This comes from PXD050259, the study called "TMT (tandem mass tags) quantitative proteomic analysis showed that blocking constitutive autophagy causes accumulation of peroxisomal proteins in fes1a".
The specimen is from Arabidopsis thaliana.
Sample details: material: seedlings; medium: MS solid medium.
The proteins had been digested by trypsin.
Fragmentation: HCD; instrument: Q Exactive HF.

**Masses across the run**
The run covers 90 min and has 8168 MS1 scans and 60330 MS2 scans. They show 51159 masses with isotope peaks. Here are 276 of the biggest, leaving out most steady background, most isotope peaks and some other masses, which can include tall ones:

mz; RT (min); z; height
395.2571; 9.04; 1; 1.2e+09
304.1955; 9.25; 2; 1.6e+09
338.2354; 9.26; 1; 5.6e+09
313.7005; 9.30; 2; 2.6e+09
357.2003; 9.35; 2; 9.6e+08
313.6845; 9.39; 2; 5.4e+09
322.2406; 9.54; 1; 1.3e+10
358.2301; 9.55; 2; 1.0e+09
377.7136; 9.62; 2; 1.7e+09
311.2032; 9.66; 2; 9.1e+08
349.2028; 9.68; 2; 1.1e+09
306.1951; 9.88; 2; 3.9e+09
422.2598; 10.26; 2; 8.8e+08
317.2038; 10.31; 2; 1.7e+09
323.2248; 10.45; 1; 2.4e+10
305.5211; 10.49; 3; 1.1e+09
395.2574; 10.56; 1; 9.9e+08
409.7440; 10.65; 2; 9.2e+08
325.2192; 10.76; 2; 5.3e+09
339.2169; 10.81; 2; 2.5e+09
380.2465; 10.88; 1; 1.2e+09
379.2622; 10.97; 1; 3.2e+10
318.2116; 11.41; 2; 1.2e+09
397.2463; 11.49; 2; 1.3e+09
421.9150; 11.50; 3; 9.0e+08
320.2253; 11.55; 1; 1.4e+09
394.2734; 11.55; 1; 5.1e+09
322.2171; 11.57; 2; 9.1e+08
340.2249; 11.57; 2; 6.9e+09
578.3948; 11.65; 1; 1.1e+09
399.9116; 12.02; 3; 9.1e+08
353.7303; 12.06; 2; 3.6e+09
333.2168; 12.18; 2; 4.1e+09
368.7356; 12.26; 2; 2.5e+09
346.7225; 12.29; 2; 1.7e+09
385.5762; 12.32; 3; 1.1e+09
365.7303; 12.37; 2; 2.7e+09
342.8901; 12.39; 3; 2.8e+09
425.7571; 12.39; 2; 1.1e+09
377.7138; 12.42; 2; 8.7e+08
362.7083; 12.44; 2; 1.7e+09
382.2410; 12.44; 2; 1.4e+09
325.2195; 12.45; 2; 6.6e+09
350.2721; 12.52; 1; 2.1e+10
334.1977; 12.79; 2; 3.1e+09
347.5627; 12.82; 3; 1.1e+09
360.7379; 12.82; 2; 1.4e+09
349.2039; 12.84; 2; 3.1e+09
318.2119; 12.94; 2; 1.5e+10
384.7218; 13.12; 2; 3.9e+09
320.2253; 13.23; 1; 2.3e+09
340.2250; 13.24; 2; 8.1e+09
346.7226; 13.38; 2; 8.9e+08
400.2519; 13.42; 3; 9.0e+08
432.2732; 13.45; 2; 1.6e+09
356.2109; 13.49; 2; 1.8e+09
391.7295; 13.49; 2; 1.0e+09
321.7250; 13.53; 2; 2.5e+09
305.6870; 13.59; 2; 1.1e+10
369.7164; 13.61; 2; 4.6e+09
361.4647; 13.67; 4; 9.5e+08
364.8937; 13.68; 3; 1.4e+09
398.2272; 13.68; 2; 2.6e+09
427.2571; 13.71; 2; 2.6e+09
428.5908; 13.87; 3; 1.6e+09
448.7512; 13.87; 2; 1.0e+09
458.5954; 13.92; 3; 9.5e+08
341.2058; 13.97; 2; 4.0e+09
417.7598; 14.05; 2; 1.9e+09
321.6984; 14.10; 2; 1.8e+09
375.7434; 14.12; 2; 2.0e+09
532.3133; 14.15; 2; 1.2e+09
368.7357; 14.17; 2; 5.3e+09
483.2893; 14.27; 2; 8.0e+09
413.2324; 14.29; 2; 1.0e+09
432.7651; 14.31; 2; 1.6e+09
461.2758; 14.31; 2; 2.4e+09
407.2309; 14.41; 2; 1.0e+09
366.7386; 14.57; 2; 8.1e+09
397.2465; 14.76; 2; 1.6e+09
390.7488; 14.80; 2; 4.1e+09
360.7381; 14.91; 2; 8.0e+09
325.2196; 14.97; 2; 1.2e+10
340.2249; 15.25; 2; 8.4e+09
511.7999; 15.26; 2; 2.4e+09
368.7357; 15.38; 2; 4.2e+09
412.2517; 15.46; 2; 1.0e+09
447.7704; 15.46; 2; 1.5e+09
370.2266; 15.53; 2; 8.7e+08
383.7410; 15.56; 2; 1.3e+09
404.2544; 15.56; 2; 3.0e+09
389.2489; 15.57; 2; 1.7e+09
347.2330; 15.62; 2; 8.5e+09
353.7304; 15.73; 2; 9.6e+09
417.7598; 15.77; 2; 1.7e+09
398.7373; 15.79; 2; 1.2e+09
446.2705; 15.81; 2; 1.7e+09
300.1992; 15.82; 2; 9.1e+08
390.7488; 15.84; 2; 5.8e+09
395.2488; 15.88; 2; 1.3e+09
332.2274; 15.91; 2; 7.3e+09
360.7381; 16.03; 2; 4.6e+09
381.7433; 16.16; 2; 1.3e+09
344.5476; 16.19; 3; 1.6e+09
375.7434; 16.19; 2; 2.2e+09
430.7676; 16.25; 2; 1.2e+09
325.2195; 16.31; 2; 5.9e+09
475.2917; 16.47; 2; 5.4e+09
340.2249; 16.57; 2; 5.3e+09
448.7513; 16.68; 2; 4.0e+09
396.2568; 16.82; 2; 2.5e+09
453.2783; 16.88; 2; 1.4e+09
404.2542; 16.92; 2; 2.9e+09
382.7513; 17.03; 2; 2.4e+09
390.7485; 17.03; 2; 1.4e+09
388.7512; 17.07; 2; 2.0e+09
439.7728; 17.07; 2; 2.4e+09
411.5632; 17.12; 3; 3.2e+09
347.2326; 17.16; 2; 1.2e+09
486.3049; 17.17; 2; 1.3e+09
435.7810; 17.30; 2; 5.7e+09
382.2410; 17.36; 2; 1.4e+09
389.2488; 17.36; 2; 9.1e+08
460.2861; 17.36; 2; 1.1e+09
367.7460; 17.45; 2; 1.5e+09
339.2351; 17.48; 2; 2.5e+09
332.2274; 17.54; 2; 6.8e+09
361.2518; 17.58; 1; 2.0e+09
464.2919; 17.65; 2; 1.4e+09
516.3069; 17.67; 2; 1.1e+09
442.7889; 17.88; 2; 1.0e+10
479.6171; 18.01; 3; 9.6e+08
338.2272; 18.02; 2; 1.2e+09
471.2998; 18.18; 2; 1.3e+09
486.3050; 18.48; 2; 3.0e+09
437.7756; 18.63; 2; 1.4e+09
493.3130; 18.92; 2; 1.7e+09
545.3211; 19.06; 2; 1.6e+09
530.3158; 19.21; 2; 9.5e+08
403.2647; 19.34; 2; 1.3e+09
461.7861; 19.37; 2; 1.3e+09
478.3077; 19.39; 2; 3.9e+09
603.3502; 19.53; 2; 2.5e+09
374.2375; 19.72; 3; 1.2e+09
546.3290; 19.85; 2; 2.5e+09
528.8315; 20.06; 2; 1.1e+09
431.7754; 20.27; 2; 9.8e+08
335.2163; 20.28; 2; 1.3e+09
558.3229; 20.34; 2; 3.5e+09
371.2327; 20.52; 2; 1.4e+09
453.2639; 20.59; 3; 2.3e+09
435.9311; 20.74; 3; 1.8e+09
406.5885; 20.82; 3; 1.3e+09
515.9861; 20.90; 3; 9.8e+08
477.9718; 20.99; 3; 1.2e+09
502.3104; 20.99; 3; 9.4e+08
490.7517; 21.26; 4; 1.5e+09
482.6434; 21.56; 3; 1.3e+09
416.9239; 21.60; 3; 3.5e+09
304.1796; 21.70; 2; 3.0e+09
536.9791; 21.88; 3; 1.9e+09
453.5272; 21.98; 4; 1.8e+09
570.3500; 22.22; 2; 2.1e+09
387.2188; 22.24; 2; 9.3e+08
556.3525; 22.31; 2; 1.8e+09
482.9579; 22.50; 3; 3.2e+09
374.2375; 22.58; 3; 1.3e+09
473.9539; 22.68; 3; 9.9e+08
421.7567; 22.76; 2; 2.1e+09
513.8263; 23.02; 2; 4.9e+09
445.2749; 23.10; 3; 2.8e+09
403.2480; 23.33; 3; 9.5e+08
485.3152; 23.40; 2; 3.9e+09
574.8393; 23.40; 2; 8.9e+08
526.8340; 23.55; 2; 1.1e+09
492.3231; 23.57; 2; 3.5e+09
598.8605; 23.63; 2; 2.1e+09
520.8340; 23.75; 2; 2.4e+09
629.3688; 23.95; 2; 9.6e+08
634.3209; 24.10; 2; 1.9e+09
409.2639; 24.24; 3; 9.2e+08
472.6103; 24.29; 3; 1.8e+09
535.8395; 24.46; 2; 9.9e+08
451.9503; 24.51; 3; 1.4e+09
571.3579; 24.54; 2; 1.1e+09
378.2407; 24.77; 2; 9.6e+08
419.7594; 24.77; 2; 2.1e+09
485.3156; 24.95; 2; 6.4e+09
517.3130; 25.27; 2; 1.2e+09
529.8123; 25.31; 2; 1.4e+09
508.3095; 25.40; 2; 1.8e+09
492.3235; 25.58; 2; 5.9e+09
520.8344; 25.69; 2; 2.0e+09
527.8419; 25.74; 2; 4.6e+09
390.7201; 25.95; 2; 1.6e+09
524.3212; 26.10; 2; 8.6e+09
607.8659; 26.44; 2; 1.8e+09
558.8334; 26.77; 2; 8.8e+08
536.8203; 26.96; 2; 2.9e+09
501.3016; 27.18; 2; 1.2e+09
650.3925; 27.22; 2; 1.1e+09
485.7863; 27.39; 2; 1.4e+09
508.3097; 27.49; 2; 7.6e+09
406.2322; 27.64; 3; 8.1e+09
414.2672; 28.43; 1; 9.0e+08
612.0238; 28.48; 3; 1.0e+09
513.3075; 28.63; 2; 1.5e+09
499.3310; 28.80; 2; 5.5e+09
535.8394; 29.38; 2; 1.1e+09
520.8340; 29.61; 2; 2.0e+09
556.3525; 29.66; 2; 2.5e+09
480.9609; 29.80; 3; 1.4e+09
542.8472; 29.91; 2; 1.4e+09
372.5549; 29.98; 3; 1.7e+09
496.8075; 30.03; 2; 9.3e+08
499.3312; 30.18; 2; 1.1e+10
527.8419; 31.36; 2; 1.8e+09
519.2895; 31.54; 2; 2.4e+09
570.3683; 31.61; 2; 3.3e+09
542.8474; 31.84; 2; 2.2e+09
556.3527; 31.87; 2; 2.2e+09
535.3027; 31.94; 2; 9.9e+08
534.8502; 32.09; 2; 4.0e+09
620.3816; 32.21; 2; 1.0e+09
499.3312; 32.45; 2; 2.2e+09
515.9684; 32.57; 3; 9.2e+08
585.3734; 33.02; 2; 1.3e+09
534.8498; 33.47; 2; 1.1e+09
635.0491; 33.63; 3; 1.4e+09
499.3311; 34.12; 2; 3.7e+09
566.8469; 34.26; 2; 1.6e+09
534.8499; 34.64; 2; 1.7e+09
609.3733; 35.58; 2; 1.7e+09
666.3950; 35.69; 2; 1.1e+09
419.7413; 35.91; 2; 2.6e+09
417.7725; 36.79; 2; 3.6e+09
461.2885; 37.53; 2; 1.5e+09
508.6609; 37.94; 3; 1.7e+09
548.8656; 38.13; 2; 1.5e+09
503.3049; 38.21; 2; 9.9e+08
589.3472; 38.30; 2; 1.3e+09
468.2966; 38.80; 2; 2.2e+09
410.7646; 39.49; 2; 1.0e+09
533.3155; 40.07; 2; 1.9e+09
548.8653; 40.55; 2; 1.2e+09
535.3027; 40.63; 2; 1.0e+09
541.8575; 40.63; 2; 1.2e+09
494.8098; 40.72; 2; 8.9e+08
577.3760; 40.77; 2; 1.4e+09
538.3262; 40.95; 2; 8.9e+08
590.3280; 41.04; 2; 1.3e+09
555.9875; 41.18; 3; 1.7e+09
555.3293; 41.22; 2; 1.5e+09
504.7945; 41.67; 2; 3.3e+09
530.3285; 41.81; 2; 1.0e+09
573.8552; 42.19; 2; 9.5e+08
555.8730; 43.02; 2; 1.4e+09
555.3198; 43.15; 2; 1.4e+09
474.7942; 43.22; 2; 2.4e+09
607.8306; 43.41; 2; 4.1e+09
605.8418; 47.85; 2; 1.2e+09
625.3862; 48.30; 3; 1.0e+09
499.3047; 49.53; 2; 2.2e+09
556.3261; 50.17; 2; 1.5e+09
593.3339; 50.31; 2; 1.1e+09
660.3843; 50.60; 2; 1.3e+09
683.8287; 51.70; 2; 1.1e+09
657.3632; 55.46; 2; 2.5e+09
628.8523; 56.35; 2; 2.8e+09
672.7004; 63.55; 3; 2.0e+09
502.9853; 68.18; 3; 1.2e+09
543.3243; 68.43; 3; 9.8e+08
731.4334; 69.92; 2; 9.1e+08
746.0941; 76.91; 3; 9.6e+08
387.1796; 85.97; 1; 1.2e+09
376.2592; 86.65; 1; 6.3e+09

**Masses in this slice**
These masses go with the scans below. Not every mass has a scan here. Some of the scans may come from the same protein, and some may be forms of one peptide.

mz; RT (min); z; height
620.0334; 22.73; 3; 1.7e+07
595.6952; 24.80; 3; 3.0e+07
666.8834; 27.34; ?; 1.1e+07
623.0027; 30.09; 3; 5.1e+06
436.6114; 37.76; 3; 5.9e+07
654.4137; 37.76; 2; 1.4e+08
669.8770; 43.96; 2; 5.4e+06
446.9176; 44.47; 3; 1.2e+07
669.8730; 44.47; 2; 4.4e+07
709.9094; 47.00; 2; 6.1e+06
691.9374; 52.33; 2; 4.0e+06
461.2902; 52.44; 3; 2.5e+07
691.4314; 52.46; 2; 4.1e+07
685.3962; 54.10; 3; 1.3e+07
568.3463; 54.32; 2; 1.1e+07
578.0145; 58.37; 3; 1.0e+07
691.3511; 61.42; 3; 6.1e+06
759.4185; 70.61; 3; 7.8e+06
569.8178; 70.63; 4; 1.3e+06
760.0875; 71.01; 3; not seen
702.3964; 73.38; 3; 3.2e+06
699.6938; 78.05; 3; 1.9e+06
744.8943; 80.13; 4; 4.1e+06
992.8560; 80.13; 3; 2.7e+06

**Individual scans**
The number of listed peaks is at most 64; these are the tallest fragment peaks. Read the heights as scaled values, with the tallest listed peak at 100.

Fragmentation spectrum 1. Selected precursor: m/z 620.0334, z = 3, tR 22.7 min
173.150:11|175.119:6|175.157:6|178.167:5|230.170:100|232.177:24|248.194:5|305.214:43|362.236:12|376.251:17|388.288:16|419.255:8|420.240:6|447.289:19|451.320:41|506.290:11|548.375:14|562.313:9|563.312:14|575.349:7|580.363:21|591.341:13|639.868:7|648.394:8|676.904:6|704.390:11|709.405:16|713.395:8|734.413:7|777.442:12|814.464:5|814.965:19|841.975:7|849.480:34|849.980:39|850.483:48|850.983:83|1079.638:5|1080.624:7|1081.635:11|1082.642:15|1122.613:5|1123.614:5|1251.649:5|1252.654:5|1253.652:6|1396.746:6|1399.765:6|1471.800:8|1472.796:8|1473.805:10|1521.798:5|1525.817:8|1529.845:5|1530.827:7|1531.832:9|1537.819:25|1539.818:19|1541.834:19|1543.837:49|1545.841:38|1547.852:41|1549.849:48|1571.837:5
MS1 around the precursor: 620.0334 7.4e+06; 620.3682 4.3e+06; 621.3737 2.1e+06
Ranking:
* [TMTpro]-GGSGGPK[TMTpro]EEK[TMTpro] [90%]
Fragment ions:
ion	m/z
tag ion	305.214
y1+	451.320
y2+	580.363
y3+	709.405
b4+	563.312
b1+	362.236
b3+	506.290
b9++	704.390
b2+	419.255
y6++	648.394
b8++	639.868
b7++	575.349
y7++	676.904

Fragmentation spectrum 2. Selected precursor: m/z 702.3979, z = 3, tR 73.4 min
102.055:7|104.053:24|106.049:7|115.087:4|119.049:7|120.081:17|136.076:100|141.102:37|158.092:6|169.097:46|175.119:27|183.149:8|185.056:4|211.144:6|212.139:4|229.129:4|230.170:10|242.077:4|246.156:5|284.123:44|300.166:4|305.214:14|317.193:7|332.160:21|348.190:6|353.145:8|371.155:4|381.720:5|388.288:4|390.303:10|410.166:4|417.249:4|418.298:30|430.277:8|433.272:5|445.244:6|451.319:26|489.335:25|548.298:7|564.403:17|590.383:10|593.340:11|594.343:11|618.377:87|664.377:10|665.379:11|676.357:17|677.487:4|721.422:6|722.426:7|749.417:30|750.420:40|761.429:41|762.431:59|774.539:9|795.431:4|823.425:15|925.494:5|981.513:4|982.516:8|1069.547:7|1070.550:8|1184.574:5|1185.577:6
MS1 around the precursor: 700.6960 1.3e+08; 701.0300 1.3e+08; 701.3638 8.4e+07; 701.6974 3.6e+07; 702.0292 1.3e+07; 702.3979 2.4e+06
Ranking:
* [TMTpro]-QDQFYETNPLLK[TMTpro] selected as M+1 [85%]
Fragment ions:
ion	m/z
immonium Y	136.076
y1+	451.319
b3+	676.357
immonium F	120.081
y2+	564.403
b4+	823.425
tag ion	305.214
y4+	774.539
immonium E	102.055
b2+	548.298
b1+	433.272
y3+	677.487
a4+	795.431

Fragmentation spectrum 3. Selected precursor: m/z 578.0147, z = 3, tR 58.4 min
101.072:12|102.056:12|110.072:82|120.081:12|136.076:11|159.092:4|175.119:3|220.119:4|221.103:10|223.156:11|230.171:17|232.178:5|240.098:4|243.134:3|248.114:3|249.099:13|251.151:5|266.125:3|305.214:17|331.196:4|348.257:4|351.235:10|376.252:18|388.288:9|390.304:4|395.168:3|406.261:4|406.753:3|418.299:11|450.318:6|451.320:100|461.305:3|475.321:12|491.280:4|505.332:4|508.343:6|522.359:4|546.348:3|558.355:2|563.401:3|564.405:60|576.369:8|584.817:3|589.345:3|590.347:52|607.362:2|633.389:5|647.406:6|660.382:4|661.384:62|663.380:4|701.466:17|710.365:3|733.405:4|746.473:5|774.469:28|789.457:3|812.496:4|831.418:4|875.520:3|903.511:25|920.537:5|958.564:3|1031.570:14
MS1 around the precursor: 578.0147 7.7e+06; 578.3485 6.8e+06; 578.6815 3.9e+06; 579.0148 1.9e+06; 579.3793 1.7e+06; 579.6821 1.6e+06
Ranking:
* [TMTpro]-AVN[Deamidated]ALEQHIK[TMTpro] [99%]
Fragment ions:
ion	m/z
y1+	451.320
immonium H	110.072
b4+	661.384
y2+	564.405
b3+	590.347
b5+	774.469
b6+	903.511
b1+	376.252
y3+	701.466
tag ion	305.214
b7+	1031.570
immonium E	102.056
immonium Q	101.072
b2+	475.321
internal HI-CO	223.156
y3++	351.235
internal HI	251.151
a5+	746.473
a4+	633.389
a1+	348.257
y4-NH3+	812.496
y4-NH3++	406.753
internal EQH	395.168
b8++	584.817
a6+	875.520
y5+	958.564
internal LE	243.134
internal QH	266.125

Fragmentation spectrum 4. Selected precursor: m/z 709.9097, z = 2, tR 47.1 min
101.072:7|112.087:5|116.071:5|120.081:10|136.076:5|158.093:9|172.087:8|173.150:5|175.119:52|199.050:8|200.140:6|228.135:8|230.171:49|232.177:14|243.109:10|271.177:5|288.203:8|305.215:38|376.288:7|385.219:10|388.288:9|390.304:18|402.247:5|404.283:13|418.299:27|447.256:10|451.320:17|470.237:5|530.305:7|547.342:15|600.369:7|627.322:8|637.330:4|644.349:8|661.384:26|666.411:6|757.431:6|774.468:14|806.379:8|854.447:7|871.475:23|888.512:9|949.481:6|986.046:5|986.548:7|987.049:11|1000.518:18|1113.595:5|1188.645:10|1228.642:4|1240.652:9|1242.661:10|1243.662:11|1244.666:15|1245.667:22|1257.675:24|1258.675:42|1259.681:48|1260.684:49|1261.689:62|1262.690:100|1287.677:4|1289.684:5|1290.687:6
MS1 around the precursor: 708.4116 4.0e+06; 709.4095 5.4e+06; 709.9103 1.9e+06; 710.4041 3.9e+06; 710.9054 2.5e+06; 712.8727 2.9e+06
Ranking:
* [TMTpro]-IENLNQNIR selected as M+1 [99%]
Fragment ions:
ion	m/z
y1+	175.119
tag ion	305.215
b1+	418.299
b3+	661.384
y7+	871.475
y8+	1000.518
a1+	390.304
b2+	547.342
b4+	774.468
y3-NH3+	385.219
b5+	888.512
y1-NH3+	158.093
y5+	644.349
y2+	288.203
y5-NH3+	627.322
immonium Q	101.072
y4+	530.305
y7-NH3+	854.447
y6+	757.431
b7-NH3+	1113.595
immonium R-NH3	112.087
internal NLNQ	470.237
y3+	402.247
y2-NH3+	271.177

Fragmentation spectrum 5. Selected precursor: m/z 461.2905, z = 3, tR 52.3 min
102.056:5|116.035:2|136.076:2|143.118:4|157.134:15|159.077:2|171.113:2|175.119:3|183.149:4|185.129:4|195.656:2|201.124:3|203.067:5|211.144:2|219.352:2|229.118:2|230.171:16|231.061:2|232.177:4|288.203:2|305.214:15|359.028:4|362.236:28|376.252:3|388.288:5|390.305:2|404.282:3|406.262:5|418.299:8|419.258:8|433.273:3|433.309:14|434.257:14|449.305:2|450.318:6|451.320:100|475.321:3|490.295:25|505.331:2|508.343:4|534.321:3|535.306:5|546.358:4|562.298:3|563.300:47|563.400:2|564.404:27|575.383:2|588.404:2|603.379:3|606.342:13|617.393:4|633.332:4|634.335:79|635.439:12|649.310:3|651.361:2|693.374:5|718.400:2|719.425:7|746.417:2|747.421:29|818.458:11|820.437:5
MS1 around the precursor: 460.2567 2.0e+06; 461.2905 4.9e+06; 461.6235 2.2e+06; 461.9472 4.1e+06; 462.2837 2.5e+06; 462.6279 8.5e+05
Ranking:
* [TMTpro]-EEALAIK[TMTpro] [98%]
Fragment ions:
ion	m/z
y1+	451.320
b3+	634.335
b2+	563.300
b4+	747.421
y2+	564.404
tag ion	305.214
internal AL-CO	157.134
b1+	434.257
y1-H2O+	433.309
a3+	606.342
y3+	635.439
b5+	818.458
a4+	719.425
immonium E	102.056
a1+	406.262
a2+	535.306
internal AL	185.129

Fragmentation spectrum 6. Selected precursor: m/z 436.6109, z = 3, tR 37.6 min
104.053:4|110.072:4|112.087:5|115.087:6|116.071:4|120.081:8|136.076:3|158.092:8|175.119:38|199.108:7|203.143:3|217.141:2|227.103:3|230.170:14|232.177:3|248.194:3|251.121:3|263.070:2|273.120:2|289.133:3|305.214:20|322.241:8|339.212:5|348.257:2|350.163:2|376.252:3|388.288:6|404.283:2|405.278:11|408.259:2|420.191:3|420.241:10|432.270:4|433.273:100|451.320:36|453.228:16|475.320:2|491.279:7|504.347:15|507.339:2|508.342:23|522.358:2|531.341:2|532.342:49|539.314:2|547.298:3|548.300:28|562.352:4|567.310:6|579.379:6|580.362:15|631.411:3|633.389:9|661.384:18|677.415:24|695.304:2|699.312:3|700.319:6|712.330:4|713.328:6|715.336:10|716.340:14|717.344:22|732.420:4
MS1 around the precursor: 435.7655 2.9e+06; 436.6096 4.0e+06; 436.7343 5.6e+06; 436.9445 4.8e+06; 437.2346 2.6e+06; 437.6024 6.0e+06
Ranking:
* [TMTpro]-AVGVPEK[TMTpro] [60%]
* [TMTpro]-AVGVEPK[TMTpro] [10%]
Fragment ions, taking the likeliest candidate:
ion	m/z
b3+	532.342
y1+	451.320
y3+	677.415
tag ion	305.214
a3+	504.347
y2+	580.362
y3++	339.212
y2-H2O+	562.352
b4+	631.411
b1+	376.252
b2+	475.320
a1+	348.257

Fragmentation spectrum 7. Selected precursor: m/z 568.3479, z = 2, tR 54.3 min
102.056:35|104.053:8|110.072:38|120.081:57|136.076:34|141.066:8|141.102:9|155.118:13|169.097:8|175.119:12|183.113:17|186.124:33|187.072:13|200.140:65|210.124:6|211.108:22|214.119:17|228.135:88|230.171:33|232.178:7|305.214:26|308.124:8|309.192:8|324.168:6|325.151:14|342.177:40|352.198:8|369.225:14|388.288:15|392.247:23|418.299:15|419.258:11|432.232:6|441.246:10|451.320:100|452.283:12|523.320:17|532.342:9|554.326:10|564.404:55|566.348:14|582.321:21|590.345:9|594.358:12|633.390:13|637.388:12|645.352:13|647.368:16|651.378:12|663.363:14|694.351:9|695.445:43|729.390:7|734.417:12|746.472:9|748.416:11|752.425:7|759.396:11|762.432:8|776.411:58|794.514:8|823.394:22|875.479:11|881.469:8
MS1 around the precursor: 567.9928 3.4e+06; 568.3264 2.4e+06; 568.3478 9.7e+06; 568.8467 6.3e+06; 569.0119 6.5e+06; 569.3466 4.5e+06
Ranking:
* NLNVMLK[TMTpro] [98%]
Fragment ions:
ion	m/z
y1+	451.320
b2+	228.135
a2+	200.140
y2+	564.404
y3+	695.445
b3+	342.177
tag ion	305.214
b2-NH3+	211.108
b3-NH3+	325.151
b4+	441.246
immonium M	104.053
y4+	794.514
b3-H2O+	324.168
b2-H2O+	210.124

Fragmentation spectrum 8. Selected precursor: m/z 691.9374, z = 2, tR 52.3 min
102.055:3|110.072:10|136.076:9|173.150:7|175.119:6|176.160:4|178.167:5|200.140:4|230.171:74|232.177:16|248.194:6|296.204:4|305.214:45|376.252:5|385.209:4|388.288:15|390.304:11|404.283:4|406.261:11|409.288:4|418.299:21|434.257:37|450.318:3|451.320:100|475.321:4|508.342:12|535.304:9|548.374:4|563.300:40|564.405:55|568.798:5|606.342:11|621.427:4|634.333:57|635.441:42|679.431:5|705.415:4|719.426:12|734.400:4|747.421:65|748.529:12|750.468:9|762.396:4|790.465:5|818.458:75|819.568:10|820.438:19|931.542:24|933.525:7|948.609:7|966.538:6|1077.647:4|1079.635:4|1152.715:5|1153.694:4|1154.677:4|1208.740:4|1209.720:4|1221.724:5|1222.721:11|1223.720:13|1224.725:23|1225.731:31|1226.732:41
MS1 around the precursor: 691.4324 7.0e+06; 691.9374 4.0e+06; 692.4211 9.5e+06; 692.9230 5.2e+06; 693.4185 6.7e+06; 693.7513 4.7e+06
Ranking:
* [TMTpro]-EEALAIK[TMTpro] selected as M+1 [99%]
Fragment ions:
ion	m/z
y1+	451.320
b5+	818.458
b4+	747.421
b3+	634.333
y2+	564.405
tag ion	305.214
y3+	635.441
b2+	563.300
b1+	434.257
b6+	931.542
y4+	748.529
a4+	719.426
a3+	606.342
a1+	406.261
y5+	819.568
a2+	535.304
y6+	948.609
a5+	790.465
internal EALA	385.209
immonium E	102.055

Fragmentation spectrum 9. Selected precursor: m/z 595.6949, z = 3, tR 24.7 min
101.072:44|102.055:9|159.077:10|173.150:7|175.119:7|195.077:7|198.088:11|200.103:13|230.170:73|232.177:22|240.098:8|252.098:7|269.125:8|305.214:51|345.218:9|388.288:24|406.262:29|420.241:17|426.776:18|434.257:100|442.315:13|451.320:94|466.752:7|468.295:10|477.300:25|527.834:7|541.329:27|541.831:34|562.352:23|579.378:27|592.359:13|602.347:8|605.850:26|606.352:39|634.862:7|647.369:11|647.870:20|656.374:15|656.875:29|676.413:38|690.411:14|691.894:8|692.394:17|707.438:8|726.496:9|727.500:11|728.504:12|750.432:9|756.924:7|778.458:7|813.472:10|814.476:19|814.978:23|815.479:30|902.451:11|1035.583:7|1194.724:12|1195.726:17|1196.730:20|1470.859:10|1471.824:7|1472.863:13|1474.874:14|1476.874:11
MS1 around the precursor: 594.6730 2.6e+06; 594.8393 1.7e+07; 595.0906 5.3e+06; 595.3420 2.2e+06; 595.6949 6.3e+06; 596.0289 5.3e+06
Ranking:
* [TMTpro]-EPAGAGDK[TMTpro]K[TMTpro] [98%]
Fragment ions:
ion	m/z
b1+	434.257
y1+	451.320
tag ion	305.214
y8++	676.413
a1+	406.262
y2++	442.315
internal AGA	200.103
b7+	902.451
immonium E	102.055
b3+	602.347

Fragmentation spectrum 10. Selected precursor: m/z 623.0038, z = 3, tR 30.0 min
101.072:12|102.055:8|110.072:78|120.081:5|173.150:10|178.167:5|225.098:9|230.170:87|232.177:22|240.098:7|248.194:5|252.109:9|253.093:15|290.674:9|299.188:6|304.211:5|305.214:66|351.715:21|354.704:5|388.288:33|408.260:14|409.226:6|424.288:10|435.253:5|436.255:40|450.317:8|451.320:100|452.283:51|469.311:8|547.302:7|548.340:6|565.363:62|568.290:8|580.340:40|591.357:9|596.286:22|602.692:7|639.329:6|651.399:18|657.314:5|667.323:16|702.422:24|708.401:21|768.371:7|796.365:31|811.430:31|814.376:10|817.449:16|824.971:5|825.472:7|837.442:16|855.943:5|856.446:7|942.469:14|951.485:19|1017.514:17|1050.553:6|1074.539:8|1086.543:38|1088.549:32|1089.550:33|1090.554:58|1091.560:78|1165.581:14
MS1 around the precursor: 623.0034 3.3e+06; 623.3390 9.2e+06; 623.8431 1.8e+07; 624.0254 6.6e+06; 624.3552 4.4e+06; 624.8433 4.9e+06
Ranking:
* [TMTpro]-FQQENVDHNK[TMTpro] [99%]
Fragment ions:
ion	m/z
y1+	451.320
immonium H	110.072
tag ion	305.214
y2+	565.363
b1+	452.283
b2+	580.340
y3+	702.422
b3+	708.401
y3++	351.715
b5+	951.485
b4+	837.442
y4+	817.449
b7+	1165.581
immonium Q	101.072
a1+	424.288
immonium E	102.055
y2-NH3+	548.340
b6+	1050.553
y4++	409.226
immonium F	120.081

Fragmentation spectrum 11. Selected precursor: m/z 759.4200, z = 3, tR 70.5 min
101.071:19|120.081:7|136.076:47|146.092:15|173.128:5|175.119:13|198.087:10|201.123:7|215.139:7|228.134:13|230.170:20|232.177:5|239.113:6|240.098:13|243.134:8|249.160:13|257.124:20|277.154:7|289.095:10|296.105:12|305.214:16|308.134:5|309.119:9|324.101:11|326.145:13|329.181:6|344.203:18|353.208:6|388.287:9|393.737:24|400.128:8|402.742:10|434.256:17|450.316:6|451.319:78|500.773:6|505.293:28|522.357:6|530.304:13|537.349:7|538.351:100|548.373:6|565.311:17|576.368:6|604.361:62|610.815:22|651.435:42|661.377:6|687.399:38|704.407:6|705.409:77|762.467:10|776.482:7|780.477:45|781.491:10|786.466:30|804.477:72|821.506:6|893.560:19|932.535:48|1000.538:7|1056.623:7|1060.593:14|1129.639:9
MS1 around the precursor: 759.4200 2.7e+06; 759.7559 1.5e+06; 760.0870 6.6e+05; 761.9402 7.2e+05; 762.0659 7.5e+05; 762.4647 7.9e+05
Ranking:
* [TMTpro]-EAVTVQQC[Carbamidomethyl]YIELSK[TMTpro] [99%]
Fragment ions:
ion	m/z
y2+	538.351
y1+	451.319
b4+	705.409
b5+	804.477
b3+	604.361
b6+	932.535
immonium Y	136.076
y4+	780.477
y3+	651.435
b4-H2O+	687.399
b5-H2O+	786.466
b2+	505.293
internal QQ	257.124
immonium Q	101.071
y5+	893.560
b1+	434.256
tag ion	305.214
b7+	1060.593
internal VQ	228.134
internal YI-CO	249.160
internal C[Carbamidomethyl]Y-CO	296.105
internal C[Carbamidomethyl]Y	324.101
y4-H2O+	762.467
internal QC[Carbamidomethyl]	289.095
internal IE	243.134
internal IE-CO	215.139
internal VT	201.123
a5+	776.482
y6+	1056.623
internal YI	277.154
a3+	576.368
internal TVQ	329.181
internal VT-CO	173.128

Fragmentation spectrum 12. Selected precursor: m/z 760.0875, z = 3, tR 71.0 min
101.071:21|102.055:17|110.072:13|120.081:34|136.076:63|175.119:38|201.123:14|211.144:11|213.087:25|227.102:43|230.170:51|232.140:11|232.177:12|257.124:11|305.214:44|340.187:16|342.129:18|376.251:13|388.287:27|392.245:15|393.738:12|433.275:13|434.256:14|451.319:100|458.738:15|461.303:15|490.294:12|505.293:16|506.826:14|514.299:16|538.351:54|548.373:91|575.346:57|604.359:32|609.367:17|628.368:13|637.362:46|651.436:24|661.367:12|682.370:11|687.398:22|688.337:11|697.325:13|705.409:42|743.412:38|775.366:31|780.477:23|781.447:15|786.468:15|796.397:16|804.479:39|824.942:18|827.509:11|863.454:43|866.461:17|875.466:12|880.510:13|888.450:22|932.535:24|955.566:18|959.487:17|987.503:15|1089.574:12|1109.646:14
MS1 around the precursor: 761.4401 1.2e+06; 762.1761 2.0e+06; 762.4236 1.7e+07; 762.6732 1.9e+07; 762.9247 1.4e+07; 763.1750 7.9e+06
Ranking:
* [TMTpro]-EAVTVQQC[Carbamidomethyl]YIELSK[TMTpro] selected as M+2 [98%]
Fragment ions:
ion	m/z
y1+	451.319
immonium Y	136.076
y2+	538.351
tag ion	305.214
b4+	705.409
b5+	804.479
b3+	604.359
y3+	651.436
b6+	932.535
y4+	780.477
b4-H2O+	687.398
immonium Q	101.071
immonium E	102.055
b2+	505.293
b5-H2O+	786.468
b1+	434.256

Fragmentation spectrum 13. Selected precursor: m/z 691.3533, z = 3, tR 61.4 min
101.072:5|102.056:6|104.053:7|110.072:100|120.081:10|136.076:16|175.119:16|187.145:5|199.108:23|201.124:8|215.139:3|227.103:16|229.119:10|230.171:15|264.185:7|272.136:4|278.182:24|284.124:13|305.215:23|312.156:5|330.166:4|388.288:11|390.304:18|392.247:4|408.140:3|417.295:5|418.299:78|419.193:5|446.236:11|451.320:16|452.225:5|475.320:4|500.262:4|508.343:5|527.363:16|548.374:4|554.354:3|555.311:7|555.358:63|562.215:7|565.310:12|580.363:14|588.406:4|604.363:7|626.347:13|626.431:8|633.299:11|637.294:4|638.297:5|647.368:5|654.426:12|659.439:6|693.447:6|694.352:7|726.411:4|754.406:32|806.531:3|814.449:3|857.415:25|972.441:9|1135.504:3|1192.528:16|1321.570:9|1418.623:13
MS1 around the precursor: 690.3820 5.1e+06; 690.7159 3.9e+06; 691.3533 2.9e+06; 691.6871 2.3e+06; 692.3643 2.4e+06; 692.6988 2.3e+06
Ranking:
* [TMTpro]-IHVPEGYDYELYNR [99%]
Fragment ions:
ion	m/z
immonium H	110.072
b1+	418.299
b2+	555.358
y6+	857.415
b2++	278.182
tag ion	305.215
internal PE-CO	199.108
a1+	390.304
internal PE	227.103
y9+	1192.528
y1+	175.119
immonium Y	136.076
a2+	527.363
y11+	1418.623
internal PEG	284.124
b3+	654.426
y4+	565.310
y7+	972.441
y10+	1321.570
a3+	626.431
y5+	694.352
internal PEGYD	562.215
immonium E	102.056
y3+	452.225
y2-NH3+	272.136
internal DYE	408.140
y8+	1135.504

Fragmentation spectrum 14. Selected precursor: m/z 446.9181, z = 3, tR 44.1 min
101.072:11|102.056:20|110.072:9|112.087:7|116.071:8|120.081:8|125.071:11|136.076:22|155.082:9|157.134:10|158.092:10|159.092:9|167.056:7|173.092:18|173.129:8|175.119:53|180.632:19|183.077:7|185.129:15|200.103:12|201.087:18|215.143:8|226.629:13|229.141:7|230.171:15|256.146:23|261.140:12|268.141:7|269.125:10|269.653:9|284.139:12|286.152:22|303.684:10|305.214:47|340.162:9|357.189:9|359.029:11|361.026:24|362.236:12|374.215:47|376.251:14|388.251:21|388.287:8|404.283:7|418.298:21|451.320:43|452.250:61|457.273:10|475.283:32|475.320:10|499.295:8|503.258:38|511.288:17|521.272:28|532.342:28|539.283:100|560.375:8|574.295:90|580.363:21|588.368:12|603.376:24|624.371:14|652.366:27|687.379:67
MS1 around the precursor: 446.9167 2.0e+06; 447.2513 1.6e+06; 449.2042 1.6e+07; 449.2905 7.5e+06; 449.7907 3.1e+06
Ranking:
* [TMTpro]-M[Oxidation]SLLAEAQR [99%]
Fragment ions:
ion	m/z
b2+	539.283
y5+	574.295
y6+	687.379
b1+	452.250
y1+	175.119
tag ion	305.214
y3+	374.215
y4+	503.258
b2-CH4SO+	475.283
b2-H2O+	521.272
b3+	652.366
y2-NH3+	286.152
immonium E	102.056
internal AE-CO	173.092
internal AE	201.087
a2+	511.288
internal LA	185.129
a3+	624.371
b3-CH4SO+	588.368
internal AQ	200.103
immonium Q	101.072
y1-NH3+	158.092
internal LA-CO	157.134
y3-NH3+	357.189
immonium R-NH3	112.087
internal AE-H2O	183.077

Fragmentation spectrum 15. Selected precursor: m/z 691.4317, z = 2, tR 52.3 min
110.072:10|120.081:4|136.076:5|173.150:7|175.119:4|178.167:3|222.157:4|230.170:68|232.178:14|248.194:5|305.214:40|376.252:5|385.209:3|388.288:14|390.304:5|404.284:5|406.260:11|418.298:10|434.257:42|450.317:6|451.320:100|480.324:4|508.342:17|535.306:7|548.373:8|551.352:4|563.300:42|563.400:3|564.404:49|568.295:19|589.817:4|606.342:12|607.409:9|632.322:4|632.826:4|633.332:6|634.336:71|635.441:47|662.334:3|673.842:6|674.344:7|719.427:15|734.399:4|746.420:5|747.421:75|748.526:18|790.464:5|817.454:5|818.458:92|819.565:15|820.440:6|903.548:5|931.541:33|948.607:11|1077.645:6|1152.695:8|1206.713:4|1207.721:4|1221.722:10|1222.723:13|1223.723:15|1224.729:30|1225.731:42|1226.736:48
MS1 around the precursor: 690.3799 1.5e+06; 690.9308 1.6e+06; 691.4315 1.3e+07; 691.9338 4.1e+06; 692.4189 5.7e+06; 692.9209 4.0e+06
Same neutral mass as scan 5, in a different charge state and at about the same time. Shared peaks include that scan's b1+, b2+, b3+, b4+, b5+, y1+, y2+ and y3+.
Ranking:
* [TMTpro]-EEALAIK[TMTpro] [99%]
Fragment ions:
ion	m/z
y1+	451.320
b5+	818.458
b4+	747.421
b3+	634.336
y2+	564.404
y3+	635.441
b1+	434.257
b2+	563.300
tag ion	305.214
b6+	931.541
y4+	748.526
a4+	719.427
y5+	819.565
a3+	606.342
a1+	406.260
y6+	948.607
a2+	535.306
a5+	790.464
a6+	903.548
internal EALA	385.209

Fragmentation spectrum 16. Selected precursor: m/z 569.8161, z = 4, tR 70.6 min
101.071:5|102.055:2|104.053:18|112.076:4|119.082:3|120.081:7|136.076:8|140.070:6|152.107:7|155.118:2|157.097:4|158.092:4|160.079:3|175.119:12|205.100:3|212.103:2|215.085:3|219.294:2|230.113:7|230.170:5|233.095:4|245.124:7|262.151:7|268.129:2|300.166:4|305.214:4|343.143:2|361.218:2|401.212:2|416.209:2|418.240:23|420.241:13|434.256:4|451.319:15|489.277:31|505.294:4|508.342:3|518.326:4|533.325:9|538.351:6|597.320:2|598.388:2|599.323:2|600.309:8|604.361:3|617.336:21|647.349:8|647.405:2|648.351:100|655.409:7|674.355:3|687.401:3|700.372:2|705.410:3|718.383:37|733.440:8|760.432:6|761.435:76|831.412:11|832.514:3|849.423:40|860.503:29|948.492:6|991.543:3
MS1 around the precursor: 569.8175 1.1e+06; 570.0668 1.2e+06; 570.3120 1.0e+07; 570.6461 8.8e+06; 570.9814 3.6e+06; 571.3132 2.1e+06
The same neutral mass as scan 11, in a different charge state and at about the same time. Shared peaks include that scan's b1+, b2+, b3+, b4+, y1+ and y2+.
Ranking:
* [TMTpro]-EAVTVQQC[Carbamidomethyl]YIELSK[TMTpro] [90%]
Fragment ions:
ion	m/z
y1+	451.319
immonium Y	136.076
y2+	538.351
immonium Q	101.071
b2+	505.294
b1+	434.256
tag ion	305.214
b3+	604.361
b4+	705.410
b4-H2O+	687.401
immonium E	102.055
Probably mixed in: [TMTpro]-DIDLVMTQAGVSR [z=3] - y1+ 175.119, y2+ 262.151, y3+ 361.218, y4+ 418.240, y5+ 489.277, b2+ 533.325, y6+ 617.336, b3+ 648.351, y7+ 718.383, b4+ 761.435, y8+ 849.423, b5+ 860.503, y9+ 948.492, b6+ 991.543

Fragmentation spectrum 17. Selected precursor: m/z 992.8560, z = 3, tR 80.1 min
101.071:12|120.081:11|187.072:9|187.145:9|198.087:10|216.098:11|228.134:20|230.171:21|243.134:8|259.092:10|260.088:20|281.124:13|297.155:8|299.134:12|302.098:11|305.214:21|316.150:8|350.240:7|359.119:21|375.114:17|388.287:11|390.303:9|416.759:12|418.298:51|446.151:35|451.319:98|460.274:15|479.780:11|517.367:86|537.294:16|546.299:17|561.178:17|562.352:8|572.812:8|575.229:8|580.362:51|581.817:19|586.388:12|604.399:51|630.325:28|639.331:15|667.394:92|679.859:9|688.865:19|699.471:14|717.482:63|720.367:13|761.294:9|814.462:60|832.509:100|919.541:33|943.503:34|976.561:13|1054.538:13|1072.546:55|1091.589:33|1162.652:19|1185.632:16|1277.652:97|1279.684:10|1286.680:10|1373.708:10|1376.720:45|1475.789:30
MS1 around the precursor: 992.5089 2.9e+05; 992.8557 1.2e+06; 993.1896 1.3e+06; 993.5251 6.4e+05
Ranking:
* [TMTpro]-LVSLDSGDADVVQSTIEEFSEK[TMTpro] [99%]
Fragment ions:
ion	m/z
b5+	832.509
y1+	451.319
b10+	1277.652
y3+	667.394
b2+	517.367
b4+	717.482
y4+	814.462
y6+	1072.546
b1+	418.298
y2+	580.362
b3+	604.399
b11+	1376.720
y5+	943.503
b8+	1091.589
b6+	919.541
b12+	1475.789
tag ion	305.214
internal GDAD	359.119
internal VQ	228.134
internal DSG	260.088
internal DSGD	375.114
y7+	1185.632
b4-H2O+	699.471
b7+	976.561
y6-H2O+	1054.538
immonium Q	101.071
b3-H2O+	586.388
internal DAD	302.098
internal QS	216.098
immonium F	120.081
internal QS-H2O	198.087
internal EE	259.092
y8+	1286.680
y9+	1373.708
internal DA	187.072
a1+	390.303
y2-H2O+	562.352
internal IE	243.134
internal SLD	316.150

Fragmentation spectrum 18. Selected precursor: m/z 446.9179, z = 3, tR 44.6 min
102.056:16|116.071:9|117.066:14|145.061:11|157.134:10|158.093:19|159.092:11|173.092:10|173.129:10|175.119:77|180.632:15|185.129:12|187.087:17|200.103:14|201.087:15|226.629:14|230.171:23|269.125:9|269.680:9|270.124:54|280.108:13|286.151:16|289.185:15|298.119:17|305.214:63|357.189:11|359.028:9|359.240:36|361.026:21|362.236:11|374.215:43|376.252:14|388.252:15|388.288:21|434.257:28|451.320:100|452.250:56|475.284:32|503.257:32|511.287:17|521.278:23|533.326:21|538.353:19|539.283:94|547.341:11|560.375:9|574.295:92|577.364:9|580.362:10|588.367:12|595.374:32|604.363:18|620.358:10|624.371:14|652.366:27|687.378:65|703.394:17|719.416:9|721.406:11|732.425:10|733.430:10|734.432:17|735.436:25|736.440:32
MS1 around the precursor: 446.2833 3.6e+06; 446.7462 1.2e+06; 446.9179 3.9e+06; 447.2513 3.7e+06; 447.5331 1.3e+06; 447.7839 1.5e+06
Same precursor as scan 14. Recurring here: scan 14's b1+, b2+, b3+, y1+, y3+, y4+, y5+ and y6+.
Ranking:
* [TMTpro]-M[Oxidation]SLLAEAQR [99%]
Fragment ions:
ion	m/z
b2+	539.283
y5+	574.295
y1+	175.119
y6+	687.378
tag ion	305.214
b1+	452.250
y3+	374.215
y4+	503.257
b2-CH4SO+	475.284
b3+	652.366
y1-NH3+	158.093
a2+	511.287
immonium E	102.056
y2-NH3+	286.151
a3+	624.371
b3-CH4SO+	588.367
y3-NH3+	357.189

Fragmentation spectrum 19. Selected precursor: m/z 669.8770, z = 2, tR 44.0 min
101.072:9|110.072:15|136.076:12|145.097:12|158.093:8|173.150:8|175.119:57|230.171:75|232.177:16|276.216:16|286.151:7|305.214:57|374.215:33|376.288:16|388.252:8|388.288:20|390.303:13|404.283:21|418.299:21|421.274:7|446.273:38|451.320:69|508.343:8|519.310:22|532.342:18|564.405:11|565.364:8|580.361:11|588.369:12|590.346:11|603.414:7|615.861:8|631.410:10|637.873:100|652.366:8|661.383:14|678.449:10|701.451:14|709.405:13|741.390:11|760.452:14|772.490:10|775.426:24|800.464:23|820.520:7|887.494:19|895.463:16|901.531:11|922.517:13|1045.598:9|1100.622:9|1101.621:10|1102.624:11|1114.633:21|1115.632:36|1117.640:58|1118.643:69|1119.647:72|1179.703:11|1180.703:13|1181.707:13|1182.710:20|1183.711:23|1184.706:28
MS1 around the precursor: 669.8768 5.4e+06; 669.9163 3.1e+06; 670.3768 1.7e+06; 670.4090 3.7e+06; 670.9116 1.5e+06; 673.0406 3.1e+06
The same neutral mass as scan 14, at another charge and at about the same time. Shared peaks include that scan's b3+, y1+ and y3+.
Ranking:
* [TMTpro]-M[Oxidation]SLLAEAQR [90%]
Fragment ions:
ion	m/z
p-CH4SO++	637.873
tag ion	305.214
y1+	175.119
y3+	374.215
y7+	800.464
y8+	887.494
b4-CH4SO+	701.451
b3-CH4SO+	588.369
b8-CH4SO+ M+2	1102.624
b6-CH4SO+	901.531
b8-CH4SO+ M+1	1101.621
b5-CH4SO+	772.490
b8-CH4SO+	1100.622
immonium Q	101.072
b3+	652.366
y1-NH3+	158.093
y2-NH3+	286.151
Probably mixed in: [TMTpro]-VDAANIK[TMTpro] [z=2] - y1+ 451.320, b2+ 519.310, y2+ 564.405, b3+ 590.346, b4+ 661.383, y3+ 678.449, b5+ 775.426, y5+ 820.520

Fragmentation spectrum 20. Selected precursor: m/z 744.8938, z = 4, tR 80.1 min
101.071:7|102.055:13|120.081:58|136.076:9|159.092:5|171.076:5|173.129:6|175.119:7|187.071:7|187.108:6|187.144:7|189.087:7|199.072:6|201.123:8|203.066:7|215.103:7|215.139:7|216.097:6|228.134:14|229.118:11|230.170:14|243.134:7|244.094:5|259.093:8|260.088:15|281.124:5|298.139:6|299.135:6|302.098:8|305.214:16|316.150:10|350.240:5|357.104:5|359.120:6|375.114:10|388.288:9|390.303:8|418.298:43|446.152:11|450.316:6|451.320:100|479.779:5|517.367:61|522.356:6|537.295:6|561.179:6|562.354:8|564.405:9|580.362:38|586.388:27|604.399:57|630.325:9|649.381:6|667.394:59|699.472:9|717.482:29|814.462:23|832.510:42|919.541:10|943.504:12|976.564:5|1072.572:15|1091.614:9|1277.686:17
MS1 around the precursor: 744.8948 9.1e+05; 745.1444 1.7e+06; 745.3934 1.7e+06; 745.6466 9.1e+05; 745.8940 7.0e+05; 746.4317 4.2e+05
The same neutral mass as scan 17, in a different charge state and at about the same time. The peaks in common include that scan's b5+, b6+, b7+, y1+, y2+, y3+, y4+ and y5+.
Ranking:
* [TMTpro]-LVSLDSGDADVVQSTIEEFSEK[TMTpro] [99%]
Fragment ions:
ion	m/z
y1+	451.320
b2+	517.367
y3+	667.394
immonium F	120.081
b3+	604.399
b1+	418.298
b5+	832.510
y2+	580.362
b4+	717.482
b3-H2O+	586.388
y4+	814.462
tag ion	305.214
internal DSG	260.088
internal VQ	228.134
immonium E	102.055
y5+	943.504
internal LD	229.118
b6+	919.541
internal SLD	316.150
internal DSGD	375.114
b4-H2O+	699.472
y2-H2O+	562.354
internal EE	259.093
internal DAD	302.098
internal SL	201.123
a1+	390.303
internal TI-CO	187.144
internal DA	187.071
internal DS	203.066
internal ST	189.087
internal IE	243.134
immonium Q	101.071
internal TI	215.139
internal DV	215.103
internal GDAD	359.120
internal SL-CO	173.129
internal QS	216.097
y3-H2O+	649.381
internal VS	187.108
internal SLD-H2O	298.139
internal ST-H2O	171.076
internal GDA	244.094
b7+	976.564

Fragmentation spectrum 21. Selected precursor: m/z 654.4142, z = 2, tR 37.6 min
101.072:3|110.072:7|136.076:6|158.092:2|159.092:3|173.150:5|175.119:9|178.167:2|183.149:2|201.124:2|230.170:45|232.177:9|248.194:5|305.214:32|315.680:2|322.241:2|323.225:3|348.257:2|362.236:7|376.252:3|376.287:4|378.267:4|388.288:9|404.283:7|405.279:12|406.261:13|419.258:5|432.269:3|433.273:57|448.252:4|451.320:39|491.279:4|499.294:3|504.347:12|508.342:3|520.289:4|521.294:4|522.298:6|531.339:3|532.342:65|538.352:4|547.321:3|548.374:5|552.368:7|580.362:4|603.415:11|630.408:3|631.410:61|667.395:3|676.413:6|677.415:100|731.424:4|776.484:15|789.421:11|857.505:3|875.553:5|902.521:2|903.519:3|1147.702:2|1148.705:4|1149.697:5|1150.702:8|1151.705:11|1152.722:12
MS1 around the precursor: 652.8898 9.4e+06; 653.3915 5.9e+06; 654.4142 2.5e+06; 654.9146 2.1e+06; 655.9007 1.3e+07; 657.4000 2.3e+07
Ranking:
* [TMTpro]-AGVVEPK[TMTpro] [70%]
Fragment ions:
ion	m/z
y3+	677.415
b3+	532.342
b4+	631.410
b2+	433.273
y1+	451.320
tag ion	305.214
y4+	776.484
a3+	504.347
a2+	405.279
a4+	603.415
y2+	548.374
y5+	875.553
b1+	376.252
b6+	857.505
a1+	348.257

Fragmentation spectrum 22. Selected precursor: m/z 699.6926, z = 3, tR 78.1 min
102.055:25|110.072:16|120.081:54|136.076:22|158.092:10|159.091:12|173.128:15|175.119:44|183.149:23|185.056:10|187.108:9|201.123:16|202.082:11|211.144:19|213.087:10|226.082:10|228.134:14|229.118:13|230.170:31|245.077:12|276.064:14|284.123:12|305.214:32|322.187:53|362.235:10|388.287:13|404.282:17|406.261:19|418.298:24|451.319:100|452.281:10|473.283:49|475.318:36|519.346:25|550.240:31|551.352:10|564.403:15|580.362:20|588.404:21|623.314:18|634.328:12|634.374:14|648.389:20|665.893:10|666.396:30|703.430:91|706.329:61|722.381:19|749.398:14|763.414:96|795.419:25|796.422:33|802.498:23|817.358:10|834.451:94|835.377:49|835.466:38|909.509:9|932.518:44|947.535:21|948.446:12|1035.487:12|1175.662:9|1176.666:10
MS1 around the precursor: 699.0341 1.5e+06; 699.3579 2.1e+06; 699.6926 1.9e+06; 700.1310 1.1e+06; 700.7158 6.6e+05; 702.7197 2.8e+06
Ranking:
* [TMTpro]-TLEDALNSLEGVTC[Carbamidomethyl]NR selected as M+1 [98%]
Fragment ions:
ion	m/z
b4+	763.414
b5+	834.451
y6+	706.329
y7+	835.377
y1+	175.119
tag ion	305.214
y4+	550.240
immonium E	102.055
b2+	519.346
b6+	947.535
b3+	648.389
b1+	406.261
y9+	1035.487
y8+	948.446
y1-NH3+	158.092
y7-H2O+	817.358

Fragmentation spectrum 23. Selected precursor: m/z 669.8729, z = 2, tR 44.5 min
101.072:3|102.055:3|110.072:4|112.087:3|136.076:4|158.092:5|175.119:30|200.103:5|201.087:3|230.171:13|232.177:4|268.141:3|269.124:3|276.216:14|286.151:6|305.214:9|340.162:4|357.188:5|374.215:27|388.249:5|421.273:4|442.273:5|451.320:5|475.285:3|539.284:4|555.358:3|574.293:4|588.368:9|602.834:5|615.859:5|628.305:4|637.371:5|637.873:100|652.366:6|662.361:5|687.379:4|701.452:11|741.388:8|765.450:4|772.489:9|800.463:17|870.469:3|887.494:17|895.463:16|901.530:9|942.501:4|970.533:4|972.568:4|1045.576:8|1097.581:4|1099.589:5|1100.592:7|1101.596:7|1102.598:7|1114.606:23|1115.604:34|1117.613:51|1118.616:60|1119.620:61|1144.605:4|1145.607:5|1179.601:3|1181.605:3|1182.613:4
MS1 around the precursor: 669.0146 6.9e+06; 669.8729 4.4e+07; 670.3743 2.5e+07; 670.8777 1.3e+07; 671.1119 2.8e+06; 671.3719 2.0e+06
Same neutral mass as scan 18, at another charge and at about the same time. The peaks in common include scan 18's b2+, b3+, y1+, y3+, y5+ and y6+.
Ranking:
* [TMTpro]-M[Oxidation]SLLAEAQR [99%]
Fragment ions:
ion	m/z
p-CH4SO++	637.873
y1+	175.119
y3+	374.215
y7+	800.463
y8+	887.494
b4-CH4SO+	701.452
b6-CH4SO+	901.530
b5-CH4SO+	772.489
b3-CH4SO+	588.368
tag ion	305.214
y2-NH3+	286.151
b3+	652.366
y3-NH3+	357.188
y1-NH3+	158.092
y5+	574.293
b4+	765.450
y6+	687.379
b7-CH4SO+	972.568
b2+	539.284
immonium R-NH3	112.087
b2-CH4SO+	475.285
immonium Q	101.072
immonium E	102.055
y8-NH3+	870.469

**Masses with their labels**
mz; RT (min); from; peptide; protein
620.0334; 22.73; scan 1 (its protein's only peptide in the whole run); [TMTpro]-GGSGGPK[TMTpro]EEK[TMTpro]; F13I12.120 (rests on one peptide)
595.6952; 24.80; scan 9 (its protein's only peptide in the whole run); [TMTpro]-EPAGAGDK[TMTpro]K[TMTpro]; At5g22880 (rests on one peptide)
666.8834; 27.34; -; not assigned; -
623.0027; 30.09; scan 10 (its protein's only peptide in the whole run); [TMTpro]-FQQENVDHNK[TMTpro]; NADP-dependent oxidoreductase domain-containing protein (A0A178W3L8) (rests on one peptide)
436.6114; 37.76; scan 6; [TMTpro]-AVGVPEK[TMTpro] (uncertain); -
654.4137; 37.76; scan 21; [TMTpro]-AGVVEPK[TMTpro] (uncertain); -
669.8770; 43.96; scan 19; [TMTpro]-M[Oxidation]SLLAEAQR; RPL4A
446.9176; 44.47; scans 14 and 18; [TMTpro]-M[Oxidation]SLLAEAQR; RPL4A
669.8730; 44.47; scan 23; [TMTpro]-M[Oxidation]SLLAEAQR; RPL4A
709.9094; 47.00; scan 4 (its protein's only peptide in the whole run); [TMTpro]-IENLNQNIR selected as M+1; NADP-dependent oxidoreductase domain-containing protein (A0A178W3L8) (or a close relative) (rests on one peptide)
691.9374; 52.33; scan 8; [TMTpro]-EEALAIK[TMTpro] selected as M+1; RPL4A
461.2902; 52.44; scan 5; [TMTpro]-EEALAIK[TMTpro]; RPL4A
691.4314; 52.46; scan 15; [TMTpro]-EEALAIK[TMTpro]; RPL4A
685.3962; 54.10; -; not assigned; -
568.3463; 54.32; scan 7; NLNVMLK[TMTpro]; RPL4A
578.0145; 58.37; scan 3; [TMTpro]-AVN[Deamidated]ALEQHIK[TMTpro]; RGP2 (or a close relative)
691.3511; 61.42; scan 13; [TMTpro]-IHVPEGYDYELYNR; RGP2
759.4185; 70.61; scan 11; [TMTpro]-EAVTVQQC[Carbamidomethyl]YIELSK[TMTpro]; RGP2
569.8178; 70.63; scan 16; [TMTpro]-EAVTVQQC[Carbamidomethyl]YIELSK[TMTpro]; RGP2
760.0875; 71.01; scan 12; [TMTpro]-EAVTVQQC[Carbamidomethyl]YIELSK[TMTpro] selected as M+2; RGP2
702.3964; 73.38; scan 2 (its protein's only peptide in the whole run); [TMTpro]-QDQFYETNPLLK[TMTpro] selected as M+1; F13I12.120 (rests on one peptide)
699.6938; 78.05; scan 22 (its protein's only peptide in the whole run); [TMTpro]-TLEDALNSLEGVTC[Carbamidomethyl]NR selected as M+1; ALAAT2 (rests on one peptide)
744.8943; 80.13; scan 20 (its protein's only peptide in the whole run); [TMTpro]-LVSLDSGDADVVQSTIEEFSEK[TMTpro]; At1g06550 (rests on one peptide)
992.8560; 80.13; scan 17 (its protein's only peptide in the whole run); [TMTpro]-LVSLDSGDADVVQSTIEEFSEK[TMTpro]; At1g06550 (rests on one peptide)

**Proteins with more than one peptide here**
- Scans 1 and 2: 2 peptides of Thylakoid soluble phosphoprotein (F13I12.120, Q9SD66). These scans cover residues 23-32 and 45-56 of its 100 residues.
- Scans 3, 11, 12, 13 and 16: 3 peptides of UDP-arabinopyranose mutase 2 (RGP2, Q9LFW1). These scans cover residues 59-72, 123-132 and 308-321 of its 360 residues. 1 of the peptides could also come from a close relative.
- Scans 4 and 10: 2 peptides of NADP-dependent oxidoreductase domain-containing protein (AXX17_At1g53760, A0A178W3L8). These scans cover residues 239-248 and 289-297 of its 346 residues. 1 of the peptides could also come from a close relative.
- Scans 5, 7, 8, 14, 15, 18, 19 and 23: 3 peptides of Large ribosomal subunit protein uL4z (RPL4A, Q9SF40). These scans cover residues 327-333, 344-352 and 370-376 of its 406 residues.